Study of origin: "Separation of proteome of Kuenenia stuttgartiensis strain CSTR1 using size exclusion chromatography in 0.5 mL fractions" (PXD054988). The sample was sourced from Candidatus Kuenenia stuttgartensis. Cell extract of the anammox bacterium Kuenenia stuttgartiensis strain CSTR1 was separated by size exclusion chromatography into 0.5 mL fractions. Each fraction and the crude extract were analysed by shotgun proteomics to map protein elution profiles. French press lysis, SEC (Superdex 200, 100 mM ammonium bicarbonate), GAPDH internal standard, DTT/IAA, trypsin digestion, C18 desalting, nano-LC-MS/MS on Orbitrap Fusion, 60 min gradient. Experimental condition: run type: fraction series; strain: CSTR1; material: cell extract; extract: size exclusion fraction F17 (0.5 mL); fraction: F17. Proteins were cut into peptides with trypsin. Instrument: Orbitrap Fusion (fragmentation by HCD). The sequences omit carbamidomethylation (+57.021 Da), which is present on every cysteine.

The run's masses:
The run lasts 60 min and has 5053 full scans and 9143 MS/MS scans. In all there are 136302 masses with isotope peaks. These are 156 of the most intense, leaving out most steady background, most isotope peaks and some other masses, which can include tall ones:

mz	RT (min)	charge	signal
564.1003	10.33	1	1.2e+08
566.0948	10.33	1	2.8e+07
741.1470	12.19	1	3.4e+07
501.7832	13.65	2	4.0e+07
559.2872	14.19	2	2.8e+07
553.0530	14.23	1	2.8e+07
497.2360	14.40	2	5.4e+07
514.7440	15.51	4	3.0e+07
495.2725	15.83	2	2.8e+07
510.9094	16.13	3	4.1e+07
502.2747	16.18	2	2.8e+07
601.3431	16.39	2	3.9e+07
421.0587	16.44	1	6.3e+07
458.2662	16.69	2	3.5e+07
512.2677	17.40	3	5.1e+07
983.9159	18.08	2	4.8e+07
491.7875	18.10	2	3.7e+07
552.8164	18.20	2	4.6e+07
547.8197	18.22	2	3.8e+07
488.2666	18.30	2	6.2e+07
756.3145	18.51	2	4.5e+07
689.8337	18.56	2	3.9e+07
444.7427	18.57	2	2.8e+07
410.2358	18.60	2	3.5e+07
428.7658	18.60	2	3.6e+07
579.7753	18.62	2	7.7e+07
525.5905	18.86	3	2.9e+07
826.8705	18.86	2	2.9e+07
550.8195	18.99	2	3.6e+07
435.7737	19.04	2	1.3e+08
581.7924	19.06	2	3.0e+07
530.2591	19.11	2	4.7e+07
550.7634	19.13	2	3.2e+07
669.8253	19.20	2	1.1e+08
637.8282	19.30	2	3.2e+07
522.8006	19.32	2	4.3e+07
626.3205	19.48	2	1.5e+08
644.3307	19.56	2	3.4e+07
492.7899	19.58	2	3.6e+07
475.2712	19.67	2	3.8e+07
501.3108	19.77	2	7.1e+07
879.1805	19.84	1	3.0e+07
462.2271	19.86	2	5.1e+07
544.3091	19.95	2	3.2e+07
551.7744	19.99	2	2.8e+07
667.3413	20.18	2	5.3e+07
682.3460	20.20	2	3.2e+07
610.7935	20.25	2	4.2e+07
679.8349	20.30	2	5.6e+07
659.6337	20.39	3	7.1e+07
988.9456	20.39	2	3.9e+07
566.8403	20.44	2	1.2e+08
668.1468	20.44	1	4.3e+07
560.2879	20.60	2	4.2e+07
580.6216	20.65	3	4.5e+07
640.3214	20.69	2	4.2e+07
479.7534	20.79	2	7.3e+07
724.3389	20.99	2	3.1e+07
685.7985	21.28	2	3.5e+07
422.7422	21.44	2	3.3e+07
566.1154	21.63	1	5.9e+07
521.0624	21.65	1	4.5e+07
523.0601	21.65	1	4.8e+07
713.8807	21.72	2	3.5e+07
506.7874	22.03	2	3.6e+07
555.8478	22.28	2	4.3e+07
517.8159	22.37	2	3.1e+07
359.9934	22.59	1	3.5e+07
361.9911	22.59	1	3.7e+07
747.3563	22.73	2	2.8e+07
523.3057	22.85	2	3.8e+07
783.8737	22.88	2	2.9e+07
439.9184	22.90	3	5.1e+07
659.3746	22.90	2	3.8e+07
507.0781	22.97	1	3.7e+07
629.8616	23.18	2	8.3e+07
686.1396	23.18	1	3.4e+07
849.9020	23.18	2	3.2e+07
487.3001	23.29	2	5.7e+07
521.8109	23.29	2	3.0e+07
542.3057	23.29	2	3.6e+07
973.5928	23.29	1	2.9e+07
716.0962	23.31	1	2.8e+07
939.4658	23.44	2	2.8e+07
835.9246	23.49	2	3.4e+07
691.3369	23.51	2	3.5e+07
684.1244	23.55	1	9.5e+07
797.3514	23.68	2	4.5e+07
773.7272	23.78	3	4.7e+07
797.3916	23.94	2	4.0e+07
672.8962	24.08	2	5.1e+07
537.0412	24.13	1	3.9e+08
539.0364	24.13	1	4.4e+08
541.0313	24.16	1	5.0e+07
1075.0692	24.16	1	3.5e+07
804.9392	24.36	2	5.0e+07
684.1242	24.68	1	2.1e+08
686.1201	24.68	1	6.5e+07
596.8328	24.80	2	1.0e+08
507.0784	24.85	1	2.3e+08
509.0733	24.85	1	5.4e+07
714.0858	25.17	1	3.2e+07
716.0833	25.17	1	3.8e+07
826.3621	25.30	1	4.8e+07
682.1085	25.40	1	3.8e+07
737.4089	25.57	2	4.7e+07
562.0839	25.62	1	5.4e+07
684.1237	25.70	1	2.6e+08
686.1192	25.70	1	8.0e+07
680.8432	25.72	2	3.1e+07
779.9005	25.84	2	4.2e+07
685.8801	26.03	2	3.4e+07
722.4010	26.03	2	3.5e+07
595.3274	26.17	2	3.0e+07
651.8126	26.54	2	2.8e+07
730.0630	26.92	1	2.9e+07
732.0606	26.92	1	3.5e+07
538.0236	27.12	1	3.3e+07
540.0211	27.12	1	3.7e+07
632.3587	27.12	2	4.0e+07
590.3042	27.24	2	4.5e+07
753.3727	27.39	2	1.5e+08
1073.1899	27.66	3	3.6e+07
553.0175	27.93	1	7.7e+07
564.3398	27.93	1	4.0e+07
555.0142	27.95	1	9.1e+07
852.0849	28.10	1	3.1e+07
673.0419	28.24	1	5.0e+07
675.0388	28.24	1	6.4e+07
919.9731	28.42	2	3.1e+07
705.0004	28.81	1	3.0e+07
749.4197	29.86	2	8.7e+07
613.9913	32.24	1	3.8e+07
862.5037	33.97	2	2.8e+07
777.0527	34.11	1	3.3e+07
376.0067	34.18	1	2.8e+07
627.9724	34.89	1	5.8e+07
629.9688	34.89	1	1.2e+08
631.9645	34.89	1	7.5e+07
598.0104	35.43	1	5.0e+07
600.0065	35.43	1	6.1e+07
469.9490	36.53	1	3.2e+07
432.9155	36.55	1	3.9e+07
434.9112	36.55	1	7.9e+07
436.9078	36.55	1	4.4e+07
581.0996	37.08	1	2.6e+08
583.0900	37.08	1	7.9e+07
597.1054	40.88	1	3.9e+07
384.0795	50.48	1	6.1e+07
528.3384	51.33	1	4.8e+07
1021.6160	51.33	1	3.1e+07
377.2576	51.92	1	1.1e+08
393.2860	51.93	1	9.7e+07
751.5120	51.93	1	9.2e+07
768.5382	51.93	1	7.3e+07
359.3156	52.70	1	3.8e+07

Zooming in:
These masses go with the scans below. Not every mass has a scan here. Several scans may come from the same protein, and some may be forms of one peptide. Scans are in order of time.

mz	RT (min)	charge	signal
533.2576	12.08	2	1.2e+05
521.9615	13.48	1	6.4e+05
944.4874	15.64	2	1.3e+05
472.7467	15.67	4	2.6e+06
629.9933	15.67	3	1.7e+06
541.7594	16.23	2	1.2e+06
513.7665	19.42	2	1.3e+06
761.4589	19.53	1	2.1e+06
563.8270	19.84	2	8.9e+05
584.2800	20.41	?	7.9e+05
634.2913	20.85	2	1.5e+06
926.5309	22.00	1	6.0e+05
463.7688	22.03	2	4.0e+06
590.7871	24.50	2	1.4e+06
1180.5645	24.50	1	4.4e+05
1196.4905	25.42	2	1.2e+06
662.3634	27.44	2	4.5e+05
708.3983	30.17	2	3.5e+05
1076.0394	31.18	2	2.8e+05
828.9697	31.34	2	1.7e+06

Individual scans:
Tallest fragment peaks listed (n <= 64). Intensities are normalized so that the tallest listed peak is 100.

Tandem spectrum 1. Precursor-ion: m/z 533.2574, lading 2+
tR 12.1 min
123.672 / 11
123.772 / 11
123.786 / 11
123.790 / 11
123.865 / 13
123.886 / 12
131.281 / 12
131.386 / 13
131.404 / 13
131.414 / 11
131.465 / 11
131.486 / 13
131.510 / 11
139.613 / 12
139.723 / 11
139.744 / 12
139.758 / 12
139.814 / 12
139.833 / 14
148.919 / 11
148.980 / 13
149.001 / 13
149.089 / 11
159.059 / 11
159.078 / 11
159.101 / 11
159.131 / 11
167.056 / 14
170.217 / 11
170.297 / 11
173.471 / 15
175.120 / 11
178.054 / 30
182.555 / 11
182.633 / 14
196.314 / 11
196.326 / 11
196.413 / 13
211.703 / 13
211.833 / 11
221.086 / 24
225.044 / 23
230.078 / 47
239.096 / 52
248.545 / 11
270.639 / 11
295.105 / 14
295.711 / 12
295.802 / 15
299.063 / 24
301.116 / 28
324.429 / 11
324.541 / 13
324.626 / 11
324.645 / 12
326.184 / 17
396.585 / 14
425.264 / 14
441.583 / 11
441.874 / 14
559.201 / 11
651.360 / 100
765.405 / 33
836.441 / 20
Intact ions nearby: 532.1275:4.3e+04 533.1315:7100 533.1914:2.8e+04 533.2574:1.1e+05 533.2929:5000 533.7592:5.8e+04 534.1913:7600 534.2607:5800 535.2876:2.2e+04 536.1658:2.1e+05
Likeliest peptide: NDANPEIHR, probability 98%
Fragment assignments: 175.120: y_1, 230.078: b_2, 301.116: b_3, 326.184: y_5^2+, 425.264: y_3, 651.360: y_5, 765.405: y_6, 836.441: y_7

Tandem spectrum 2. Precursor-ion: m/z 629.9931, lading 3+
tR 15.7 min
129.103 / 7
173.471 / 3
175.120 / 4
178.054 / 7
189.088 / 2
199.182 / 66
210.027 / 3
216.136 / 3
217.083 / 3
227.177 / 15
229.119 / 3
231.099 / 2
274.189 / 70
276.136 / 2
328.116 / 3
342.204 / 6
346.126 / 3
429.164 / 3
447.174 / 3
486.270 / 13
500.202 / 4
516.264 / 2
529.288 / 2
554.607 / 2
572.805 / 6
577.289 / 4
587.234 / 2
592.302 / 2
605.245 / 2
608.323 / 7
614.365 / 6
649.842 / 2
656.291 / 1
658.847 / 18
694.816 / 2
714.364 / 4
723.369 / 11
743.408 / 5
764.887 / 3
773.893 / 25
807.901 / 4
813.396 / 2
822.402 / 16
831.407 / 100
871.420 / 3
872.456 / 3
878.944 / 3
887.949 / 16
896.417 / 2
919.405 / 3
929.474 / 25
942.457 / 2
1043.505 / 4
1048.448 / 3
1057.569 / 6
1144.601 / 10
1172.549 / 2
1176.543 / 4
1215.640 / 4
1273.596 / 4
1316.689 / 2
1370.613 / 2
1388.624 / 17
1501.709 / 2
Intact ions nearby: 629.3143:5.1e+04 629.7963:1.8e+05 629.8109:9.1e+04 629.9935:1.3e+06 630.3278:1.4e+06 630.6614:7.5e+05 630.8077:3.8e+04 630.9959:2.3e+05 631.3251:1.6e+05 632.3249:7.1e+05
Likeliest peptide: LIDTETASKGEEKPDVR, probability 99%
Fragment assignments: 175.120: y_1, 189.088: int(DT-CO), 199.182: a_2, 216.136: int(SK), 217.083: int(DT), 227.177: b_2, 229.119: int(ID), 231.099: int(TE), 274.189: y_2, 328.116: int(DTE-H2O), 342.204: b_3, 346.126: int(DTE), 447.174: int(DTET), 486.270: y_4, 516.264: y_14^3+, 529.288: y_9^2+, 554.607: y_15^3+, 572.805: y_10^2+, 592.302: y_16^3+, 608.323: y_11^2+, 614.365: y_5, 649.842: y_12-H2O^2+, 658.847: y_12^2+, 714.364: y_13-H2O^2+, 723.369: y_13^2+, 743.408: y_6, 764.887: y_14-H2O^2+, 773.893: y_14^2+, 807.901: b_15^2+, 813.396: b_8-H2O, 822.402: y_15-H2O^2+, 831.407: b_8, 872.456: y_7, 878.944: y_16-H2O^2+, 887.949: y_16^2+, 929.474: y_8, 1057.569: y_9, 1144.601: y_10, 1215.640: y_11, 1316.689: y_12

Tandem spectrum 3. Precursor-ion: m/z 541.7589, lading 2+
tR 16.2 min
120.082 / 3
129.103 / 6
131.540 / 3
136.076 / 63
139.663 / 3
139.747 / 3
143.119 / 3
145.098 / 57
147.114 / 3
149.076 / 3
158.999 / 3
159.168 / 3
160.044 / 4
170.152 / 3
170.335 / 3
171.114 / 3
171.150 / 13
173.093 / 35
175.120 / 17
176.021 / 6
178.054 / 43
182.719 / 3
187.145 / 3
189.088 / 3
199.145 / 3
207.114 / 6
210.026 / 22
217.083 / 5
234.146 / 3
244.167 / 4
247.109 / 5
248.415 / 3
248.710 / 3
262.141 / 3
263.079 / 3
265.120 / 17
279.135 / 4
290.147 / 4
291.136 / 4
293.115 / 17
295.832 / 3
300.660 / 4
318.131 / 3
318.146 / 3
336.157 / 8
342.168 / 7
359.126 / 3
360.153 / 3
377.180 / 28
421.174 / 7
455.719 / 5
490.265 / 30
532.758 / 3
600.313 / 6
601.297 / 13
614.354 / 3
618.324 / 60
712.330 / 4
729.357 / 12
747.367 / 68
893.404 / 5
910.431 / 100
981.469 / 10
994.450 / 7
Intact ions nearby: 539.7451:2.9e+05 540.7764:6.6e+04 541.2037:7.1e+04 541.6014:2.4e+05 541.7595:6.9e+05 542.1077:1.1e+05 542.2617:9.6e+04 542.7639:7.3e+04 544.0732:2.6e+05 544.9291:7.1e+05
Likeliest peptide: TAYEQLSDR, probability 99%
Fragment assignments: 136.076: Y immonium, 145.098: a_2, 173.093: b_2, 175.120: y_1, 265.120: int(YE-CO), 290.147: y_2, 293.115: int(YE), 300.660: y_5-H2O^2+, 318.146: b_3-H2O, 336.157: b_3, 360.153: y_3-NH3, 377.180: y_3, 421.174: int(YEQ), 455.719: y_7^2+, 490.265: y_4, 532.758: precursor-H2O^2+, 600.313: y_5-H2O, 601.297: y_5-NH3, 618.324: y_5, 729.357: y_6-H2O, 747.367: y_6, 893.404: y_7-NH3, 910.431: y_7, 981.469: y_8

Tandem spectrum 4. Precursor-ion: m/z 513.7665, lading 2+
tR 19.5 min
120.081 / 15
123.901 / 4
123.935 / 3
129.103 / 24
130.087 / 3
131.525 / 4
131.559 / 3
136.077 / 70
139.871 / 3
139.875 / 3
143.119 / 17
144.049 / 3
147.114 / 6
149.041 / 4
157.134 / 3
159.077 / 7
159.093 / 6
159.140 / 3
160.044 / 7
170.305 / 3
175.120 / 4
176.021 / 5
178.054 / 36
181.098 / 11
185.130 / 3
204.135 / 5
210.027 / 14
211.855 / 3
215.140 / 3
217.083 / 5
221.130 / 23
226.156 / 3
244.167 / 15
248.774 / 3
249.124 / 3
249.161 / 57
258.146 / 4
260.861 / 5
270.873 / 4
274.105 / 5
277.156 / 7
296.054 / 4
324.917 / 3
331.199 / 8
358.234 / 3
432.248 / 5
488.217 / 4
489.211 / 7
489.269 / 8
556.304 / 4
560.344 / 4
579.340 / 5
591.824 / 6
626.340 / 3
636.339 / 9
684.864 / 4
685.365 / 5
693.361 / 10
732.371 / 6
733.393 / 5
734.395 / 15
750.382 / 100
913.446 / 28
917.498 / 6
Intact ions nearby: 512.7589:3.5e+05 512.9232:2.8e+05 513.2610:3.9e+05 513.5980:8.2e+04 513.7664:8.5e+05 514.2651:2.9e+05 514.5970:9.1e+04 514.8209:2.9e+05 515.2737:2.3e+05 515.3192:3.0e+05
Likeliest peptide: LYGGFGTSPK, probability 99%
Fragment assignments: 120.081: F immonium, 129.103: y_1-H2O, 130.087: y_1-NH3, 136.077: Y immonium, 147.114: y_1, 159.077: int(GT), 226.156: y_2-H2O, 244.167: y_2, 249.161: a_2, 277.156: b_2, 331.199: y_3, 432.248: y_4, 489.269: y_5, 636.339: y_6, 693.361: y_7, 732.371: y_8-H2O, 750.382: y_8, 913.446: y_9

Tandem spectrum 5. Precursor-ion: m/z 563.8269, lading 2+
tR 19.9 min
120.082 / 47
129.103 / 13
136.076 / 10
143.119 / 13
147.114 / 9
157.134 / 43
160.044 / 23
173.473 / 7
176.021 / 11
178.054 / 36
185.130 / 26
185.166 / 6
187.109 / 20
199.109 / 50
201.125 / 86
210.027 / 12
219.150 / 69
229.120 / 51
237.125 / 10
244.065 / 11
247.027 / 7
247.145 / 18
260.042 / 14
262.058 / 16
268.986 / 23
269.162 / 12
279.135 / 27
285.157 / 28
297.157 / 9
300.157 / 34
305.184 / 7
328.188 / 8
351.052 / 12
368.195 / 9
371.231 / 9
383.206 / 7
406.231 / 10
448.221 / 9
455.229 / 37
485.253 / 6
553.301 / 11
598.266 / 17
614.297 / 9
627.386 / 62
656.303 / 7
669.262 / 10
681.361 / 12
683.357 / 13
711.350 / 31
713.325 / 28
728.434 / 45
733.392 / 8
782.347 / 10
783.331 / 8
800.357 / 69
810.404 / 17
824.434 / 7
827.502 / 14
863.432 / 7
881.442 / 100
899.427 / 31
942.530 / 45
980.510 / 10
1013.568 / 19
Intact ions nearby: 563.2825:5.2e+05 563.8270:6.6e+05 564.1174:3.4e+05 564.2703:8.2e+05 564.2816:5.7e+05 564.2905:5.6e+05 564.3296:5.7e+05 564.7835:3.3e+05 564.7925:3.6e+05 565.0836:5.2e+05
Likeliest peptide: LADVTPAQALK, probability 99%
Fragment assignments: 129.103: y_1-H2O, 147.114: y_1, 157.134: a_2, 185.130: b_2, 297.157: int(PAQ), 300.157: b_3, 368.195: int(PAQA), 627.386: y_6, 728.434: y_7, 827.502: y_8, 942.530: y_9, 1013.568: y_10

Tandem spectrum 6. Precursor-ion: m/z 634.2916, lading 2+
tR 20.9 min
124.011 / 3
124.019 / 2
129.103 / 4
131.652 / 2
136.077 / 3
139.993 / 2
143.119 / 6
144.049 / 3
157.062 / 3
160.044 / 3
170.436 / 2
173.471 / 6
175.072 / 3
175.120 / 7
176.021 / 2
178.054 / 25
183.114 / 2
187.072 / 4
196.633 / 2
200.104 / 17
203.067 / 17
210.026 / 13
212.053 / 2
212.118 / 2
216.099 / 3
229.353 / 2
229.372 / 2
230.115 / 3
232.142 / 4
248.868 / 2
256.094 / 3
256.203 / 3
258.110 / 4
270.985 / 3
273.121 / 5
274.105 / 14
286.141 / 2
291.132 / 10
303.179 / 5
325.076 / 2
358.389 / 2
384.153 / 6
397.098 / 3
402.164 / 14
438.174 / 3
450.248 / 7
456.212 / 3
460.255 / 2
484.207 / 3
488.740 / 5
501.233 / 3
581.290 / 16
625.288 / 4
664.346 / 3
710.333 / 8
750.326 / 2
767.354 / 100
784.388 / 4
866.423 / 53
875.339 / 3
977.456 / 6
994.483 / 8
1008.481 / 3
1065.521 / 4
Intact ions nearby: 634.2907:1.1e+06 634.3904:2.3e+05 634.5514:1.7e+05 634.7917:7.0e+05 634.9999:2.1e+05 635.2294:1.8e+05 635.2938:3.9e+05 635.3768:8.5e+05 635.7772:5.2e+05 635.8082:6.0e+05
Likeliest peptide: QMENTGFDIGR, probability 60% or something unlisted, probability 40%
Fragment assignments: 175.120: y_1, 232.142: y_2, 460.255: y_4, 625.288: precursor-H2O^2+, 664.346: y_6, 1008.481: y_9

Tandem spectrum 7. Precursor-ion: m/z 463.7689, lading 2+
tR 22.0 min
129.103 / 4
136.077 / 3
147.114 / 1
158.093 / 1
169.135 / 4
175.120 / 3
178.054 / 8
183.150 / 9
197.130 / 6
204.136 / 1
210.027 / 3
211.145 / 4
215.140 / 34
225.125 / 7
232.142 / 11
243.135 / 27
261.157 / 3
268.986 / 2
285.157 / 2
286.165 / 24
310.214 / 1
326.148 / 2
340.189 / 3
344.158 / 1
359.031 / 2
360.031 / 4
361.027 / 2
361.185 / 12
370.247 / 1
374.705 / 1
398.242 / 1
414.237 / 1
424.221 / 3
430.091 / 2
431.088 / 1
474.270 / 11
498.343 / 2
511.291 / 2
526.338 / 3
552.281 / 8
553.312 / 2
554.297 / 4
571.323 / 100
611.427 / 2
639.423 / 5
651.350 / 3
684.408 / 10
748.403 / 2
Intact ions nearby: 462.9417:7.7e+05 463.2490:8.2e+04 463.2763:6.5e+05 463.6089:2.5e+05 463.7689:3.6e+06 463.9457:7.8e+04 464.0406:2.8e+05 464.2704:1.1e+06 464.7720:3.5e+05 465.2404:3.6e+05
Likeliest peptide: ELIPIEGR, probability 99%
Fragment assignments: 158.093: y_1-NH3, 175.120: y_1, 183.150: int(IP-CO), 211.145: int(IP), 215.140: a_2, 225.125: b_2-H2O, 232.142: y_2, 243.135: b_2, 286.165: y_5^2+, 340.189: int(PIE), 344.158: y_3-NH3, 361.185: y_3, 474.270: y_4, 553.312: y_5-H2O, 554.297: y_5-NH3, 571.323: y_5, 684.408: y_6

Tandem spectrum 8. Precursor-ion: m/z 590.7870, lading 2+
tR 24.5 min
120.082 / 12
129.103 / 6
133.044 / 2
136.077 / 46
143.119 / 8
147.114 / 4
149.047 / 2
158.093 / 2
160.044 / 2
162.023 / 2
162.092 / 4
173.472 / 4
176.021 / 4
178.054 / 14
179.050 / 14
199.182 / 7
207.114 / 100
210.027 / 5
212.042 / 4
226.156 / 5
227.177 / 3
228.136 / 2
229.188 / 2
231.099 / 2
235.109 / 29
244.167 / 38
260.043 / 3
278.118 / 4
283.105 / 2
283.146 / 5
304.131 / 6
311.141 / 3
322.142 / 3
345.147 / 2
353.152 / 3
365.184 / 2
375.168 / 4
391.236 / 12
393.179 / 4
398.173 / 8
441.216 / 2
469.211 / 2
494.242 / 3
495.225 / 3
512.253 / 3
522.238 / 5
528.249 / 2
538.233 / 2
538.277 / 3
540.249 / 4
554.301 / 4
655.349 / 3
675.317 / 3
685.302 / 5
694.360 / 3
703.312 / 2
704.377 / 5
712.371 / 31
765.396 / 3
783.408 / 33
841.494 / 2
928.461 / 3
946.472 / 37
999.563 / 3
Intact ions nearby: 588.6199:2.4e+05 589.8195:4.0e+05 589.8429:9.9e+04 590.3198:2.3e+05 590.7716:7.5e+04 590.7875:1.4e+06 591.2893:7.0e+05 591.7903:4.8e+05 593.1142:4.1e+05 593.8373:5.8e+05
Likeliest peptide: SFYAGTYFPK, probability 99%
Fragment assignments: 120.082: F immonium, 129.103: y_1-H2O, 136.077: Y immonium, 147.114: y_1, 207.114: a_2, 226.156: y_2-H2O, 235.109: b_2, 244.167: y_2, 283.146: int(FY-CO), 304.131: int(GTY-H2O), 311.141: int(FY), 322.142: int(GTY), 391.236: y_3, 393.179: int(YAGT), 398.173: b_3, 441.216: a_4, 469.211: b_4, 554.301: y_4, 655.349: y_5, 694.360: y_6-H2O, 712.371: y_6, 765.396: y_7-H2O, 783.408: y_7, 928.461: y_8-H2O, 946.472: y_8

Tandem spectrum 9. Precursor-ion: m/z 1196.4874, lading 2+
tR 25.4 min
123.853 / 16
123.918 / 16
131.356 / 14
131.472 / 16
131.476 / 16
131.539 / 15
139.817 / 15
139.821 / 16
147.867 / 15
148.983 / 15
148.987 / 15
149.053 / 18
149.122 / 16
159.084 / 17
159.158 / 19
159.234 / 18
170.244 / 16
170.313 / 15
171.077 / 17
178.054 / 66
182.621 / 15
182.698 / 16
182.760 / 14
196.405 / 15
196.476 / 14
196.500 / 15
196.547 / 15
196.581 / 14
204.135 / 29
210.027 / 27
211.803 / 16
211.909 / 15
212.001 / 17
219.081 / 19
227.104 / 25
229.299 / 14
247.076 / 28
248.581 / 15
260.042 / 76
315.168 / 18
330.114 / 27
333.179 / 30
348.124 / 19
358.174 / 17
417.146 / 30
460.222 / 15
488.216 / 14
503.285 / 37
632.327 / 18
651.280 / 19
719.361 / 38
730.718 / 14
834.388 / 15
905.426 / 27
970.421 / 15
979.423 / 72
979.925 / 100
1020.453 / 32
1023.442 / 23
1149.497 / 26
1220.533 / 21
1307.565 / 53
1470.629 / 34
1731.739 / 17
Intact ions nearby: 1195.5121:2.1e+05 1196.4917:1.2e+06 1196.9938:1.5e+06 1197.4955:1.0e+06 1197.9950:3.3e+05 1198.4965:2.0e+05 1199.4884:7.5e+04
Likeliest peptide: DMTSPEGGFYSAEDADSEGIEGK, probability 99%
Fragment assignments: 204.135: y_2, 219.081: a_2, 227.104: int(PE), 247.076: b_2, 315.168: y_3-H2O, 330.114: b_3-H2O, 333.179: y_3, 348.124: b_3, 417.146: b_4-H2O, 488.216: int(PEGGF), 503.285: y_5, 632.327: y_6, 651.280: int(PEGGFY), 719.361: y_7, 834.388: y_8, 905.426: y_9, 970.421: y_19-H2O^2+, 979.423: y_19^2+, 979.925: y_19^2+ 13C, 1020.453: y_10, 1149.497: y_11, 1220.533: y_12, 1307.565: y_13, 1470.629: y_14, 1731.739: y_17

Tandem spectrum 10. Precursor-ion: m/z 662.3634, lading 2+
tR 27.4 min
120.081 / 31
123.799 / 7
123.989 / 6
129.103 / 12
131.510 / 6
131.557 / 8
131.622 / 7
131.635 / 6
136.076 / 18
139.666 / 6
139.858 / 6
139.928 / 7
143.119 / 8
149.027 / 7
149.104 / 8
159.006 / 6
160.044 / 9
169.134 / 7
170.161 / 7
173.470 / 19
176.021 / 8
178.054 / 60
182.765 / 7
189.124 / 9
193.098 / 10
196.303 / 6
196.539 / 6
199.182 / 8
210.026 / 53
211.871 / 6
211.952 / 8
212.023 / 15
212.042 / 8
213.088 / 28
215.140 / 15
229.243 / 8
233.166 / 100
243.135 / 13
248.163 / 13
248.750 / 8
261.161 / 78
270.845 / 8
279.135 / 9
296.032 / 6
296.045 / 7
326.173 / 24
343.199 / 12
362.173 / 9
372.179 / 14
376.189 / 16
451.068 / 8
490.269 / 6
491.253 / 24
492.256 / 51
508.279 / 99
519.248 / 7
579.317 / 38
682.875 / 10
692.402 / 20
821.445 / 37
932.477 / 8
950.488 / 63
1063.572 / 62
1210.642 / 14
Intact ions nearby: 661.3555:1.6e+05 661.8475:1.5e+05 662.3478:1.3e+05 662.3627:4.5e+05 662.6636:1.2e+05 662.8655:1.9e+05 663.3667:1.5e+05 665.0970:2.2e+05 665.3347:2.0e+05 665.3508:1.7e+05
Likeliest peptide: IFIEEIAPYTK, probability 99%
Fragment assignments: 120.081: F immonium, 129.103: y_1-H2O, 136.076: Y immonium, 215.140: int(IE-CO), 233.166: a_2, 243.135: int(IE), 248.163: y_2, 261.161: b_2, 362.173: int(PYT), 372.179: int(IEE), 490.269: y_4-H2O, 491.253: y_4-NH3, 508.279: y_4, 519.248: int(FIEE), 579.317: y_5, 692.402: y_6, 821.445: y_7, 932.477: y_8-H2O, 950.488: y_8, 1063.572: y_9, 1210.642: y_10

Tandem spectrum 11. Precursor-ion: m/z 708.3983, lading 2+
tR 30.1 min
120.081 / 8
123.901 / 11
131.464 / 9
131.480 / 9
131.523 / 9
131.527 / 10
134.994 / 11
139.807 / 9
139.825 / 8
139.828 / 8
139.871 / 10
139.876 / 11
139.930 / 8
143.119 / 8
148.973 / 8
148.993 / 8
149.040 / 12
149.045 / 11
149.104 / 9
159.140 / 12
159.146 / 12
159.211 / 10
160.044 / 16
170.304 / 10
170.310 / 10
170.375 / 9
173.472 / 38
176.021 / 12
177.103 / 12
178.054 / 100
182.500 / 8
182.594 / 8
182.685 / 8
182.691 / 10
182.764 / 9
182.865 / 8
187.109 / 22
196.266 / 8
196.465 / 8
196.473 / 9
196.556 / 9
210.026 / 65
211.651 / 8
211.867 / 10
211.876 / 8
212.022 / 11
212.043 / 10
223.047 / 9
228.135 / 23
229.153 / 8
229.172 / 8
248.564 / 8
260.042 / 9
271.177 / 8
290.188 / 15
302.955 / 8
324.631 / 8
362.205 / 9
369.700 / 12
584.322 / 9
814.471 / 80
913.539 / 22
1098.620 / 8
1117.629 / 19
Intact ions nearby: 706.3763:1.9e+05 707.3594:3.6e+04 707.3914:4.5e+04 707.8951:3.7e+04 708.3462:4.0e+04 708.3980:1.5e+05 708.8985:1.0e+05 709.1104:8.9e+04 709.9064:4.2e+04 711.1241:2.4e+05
Likeliest peptide: GLGAGFVPEILNTK, probability 85% or something unlisted, probability 15%
Fragment assignments: 120.081: F immonium, 143.119: a_2, 228.135: b_3, 362.205: y_3, 584.322: b_7-H2O, 814.471: y_7, 913.539: y_8, 1117.629: y_10

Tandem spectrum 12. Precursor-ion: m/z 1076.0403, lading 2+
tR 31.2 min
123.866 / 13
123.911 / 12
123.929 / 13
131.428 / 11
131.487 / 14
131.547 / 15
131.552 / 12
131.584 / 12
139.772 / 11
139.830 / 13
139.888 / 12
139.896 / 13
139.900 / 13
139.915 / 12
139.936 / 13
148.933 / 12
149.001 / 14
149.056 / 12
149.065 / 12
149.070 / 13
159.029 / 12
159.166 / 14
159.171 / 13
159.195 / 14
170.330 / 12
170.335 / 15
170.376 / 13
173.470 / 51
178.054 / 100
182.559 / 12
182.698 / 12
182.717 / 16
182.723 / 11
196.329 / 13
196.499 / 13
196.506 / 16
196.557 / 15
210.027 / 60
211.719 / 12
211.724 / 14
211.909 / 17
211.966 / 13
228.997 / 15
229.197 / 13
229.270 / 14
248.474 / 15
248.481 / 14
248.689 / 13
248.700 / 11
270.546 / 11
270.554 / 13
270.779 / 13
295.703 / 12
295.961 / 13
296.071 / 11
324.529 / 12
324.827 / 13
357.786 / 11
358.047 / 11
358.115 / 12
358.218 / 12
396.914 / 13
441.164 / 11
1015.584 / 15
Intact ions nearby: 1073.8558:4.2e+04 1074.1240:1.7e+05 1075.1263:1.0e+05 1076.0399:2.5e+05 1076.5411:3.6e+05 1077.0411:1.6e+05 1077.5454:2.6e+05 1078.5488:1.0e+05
Likeliest peptide: [Gln->pyro-Glu]-QAEEFNPSHIALSDLQLAGK, probability 55% or something unlisted, probability 45%
Fragment assignments: 441.164: b_4, 1015.584: y_10

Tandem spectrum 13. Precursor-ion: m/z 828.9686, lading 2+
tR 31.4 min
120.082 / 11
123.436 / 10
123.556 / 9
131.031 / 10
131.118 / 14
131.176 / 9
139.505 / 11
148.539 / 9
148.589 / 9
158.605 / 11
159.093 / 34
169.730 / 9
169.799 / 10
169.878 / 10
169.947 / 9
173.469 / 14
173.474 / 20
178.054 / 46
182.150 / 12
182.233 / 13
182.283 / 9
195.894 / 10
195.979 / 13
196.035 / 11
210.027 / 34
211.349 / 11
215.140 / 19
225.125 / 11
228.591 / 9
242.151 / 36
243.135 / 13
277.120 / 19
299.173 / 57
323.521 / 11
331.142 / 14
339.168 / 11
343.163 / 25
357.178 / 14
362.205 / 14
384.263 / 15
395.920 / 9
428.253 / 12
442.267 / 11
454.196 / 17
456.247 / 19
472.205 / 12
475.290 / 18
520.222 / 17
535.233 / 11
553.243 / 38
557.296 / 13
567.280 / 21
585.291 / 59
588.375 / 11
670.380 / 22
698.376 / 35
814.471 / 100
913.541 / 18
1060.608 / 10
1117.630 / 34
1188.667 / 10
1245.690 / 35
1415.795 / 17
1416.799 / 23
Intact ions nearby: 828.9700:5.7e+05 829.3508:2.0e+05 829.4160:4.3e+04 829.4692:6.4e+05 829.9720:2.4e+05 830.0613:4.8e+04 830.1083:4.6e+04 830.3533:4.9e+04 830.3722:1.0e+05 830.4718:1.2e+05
Against scan 11, the neutral mass is about 241.14 Da heavier. The peaks in common include scan 11's y_3, y_7, y_8 and y_10.
Likeliest peptide: IQGLGAGFVPEILNTK, probability 99%
Fragment assignments: 120.082: F immonium, 225.125: b_2-NH3, 242.151: b_2, 299.173: b_3, 362.205: y_3, 442.267: int(ILNT), 475.290: y_4, 588.375: y_5, 814.471: y_7, 913.541: y_8, 1060.608: y_9, 1117.630: y_10, 1188.667: y_11, 1245.690: y_12, 1415.795: y_14, 1416.799: y_14 13C

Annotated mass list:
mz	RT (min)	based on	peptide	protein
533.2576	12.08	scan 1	NDANPEIHR	cysK
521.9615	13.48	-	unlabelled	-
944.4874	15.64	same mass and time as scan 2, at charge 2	LIDTETASKGEEKPDVR	Spermatogenesis-associated protein 20-like TRX domain-containing protein (Q1Q3Q4)
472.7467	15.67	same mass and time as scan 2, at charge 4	LIDTETASKGEEKPDVR	Spermatogenesis-associated protein 20-like TRX domain-containing protein (Q1Q3Q4)
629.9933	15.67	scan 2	LIDTETASKGEEKPDVR	Spermatogenesis-associated protein 20-like TRX domain-containing protein (Q1Q3Q4)
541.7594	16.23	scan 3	TAYEQLSDR	Spermatogenesis-associated protein 20-like TRX domain-containing protein (Q1Q3Q4)
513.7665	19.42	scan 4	LYGGFGTSPK	Spermatogenesis-associated protein 20-like TRX domain-containing protein (Q1Q3Q4)
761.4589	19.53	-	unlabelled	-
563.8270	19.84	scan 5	LADVTPAQALK	Dxr
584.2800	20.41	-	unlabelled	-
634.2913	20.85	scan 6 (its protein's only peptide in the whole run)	QMENTGFDIGR (uncertain)	kbl, if the peptide is right (rests on one peptide)
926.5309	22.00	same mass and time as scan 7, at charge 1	ELIPIEGR	Spermatogenesis-associated protein 20-like TRX domain-containing protein (Q1Q3Q4)
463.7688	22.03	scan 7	ELIPIEGR	Spermatogenesis-associated protein 20-like TRX domain-containing protein (Q1Q3Q4)
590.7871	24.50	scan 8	SFYAGTYFPK	Spermatogenesis-associated protein 20-like TRX domain-containing protein (Q1Q3Q4)
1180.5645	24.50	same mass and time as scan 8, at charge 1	SFYAGTYFPK	Spermatogenesis-associated protein 20-like TRX domain-containing protein (Q1Q3Q4)
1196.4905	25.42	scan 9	DMTSPEGGFYSAEDADSEGIEGK	Spermatogenesis-associated protein 20-like TRX domain-containing protein (Q1Q3Q4)
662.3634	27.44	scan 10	IFIEEIAPYTK	Spermatogenesis-associated protein 20-like TRX domain-containing protein (Q1Q3Q4)
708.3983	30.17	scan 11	GLGAGFVPEILNTK	cysK
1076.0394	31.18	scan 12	[Gln->pyro-Glu]-QAEEFNPSHIALSDLQLAGK (uncertain)	Dxr, if the peptide is right
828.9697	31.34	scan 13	IQGLGAGFVPEILNTK	cysK

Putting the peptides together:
- Scans 1, 11 and 13: 3 peptides of cysteine synthase (cysK, Q1Q2R6, Kuenenia stuttgartiensis). These scans cover residues 148-156 and 221-236 of its 309 residues.
- Scans 2, 3, 4, 7, 8, 9 and 10: 7 peptides of Spermatogenesis-associated protein 20-like TRX domain-containing protein (kuste3876, Q1Q3Q4, Kuenenia stuttgartiensis). These scans cover residues 164-173, 210-226, 230-238, 242-251, 351-373 and 685-703 of its 729 residues.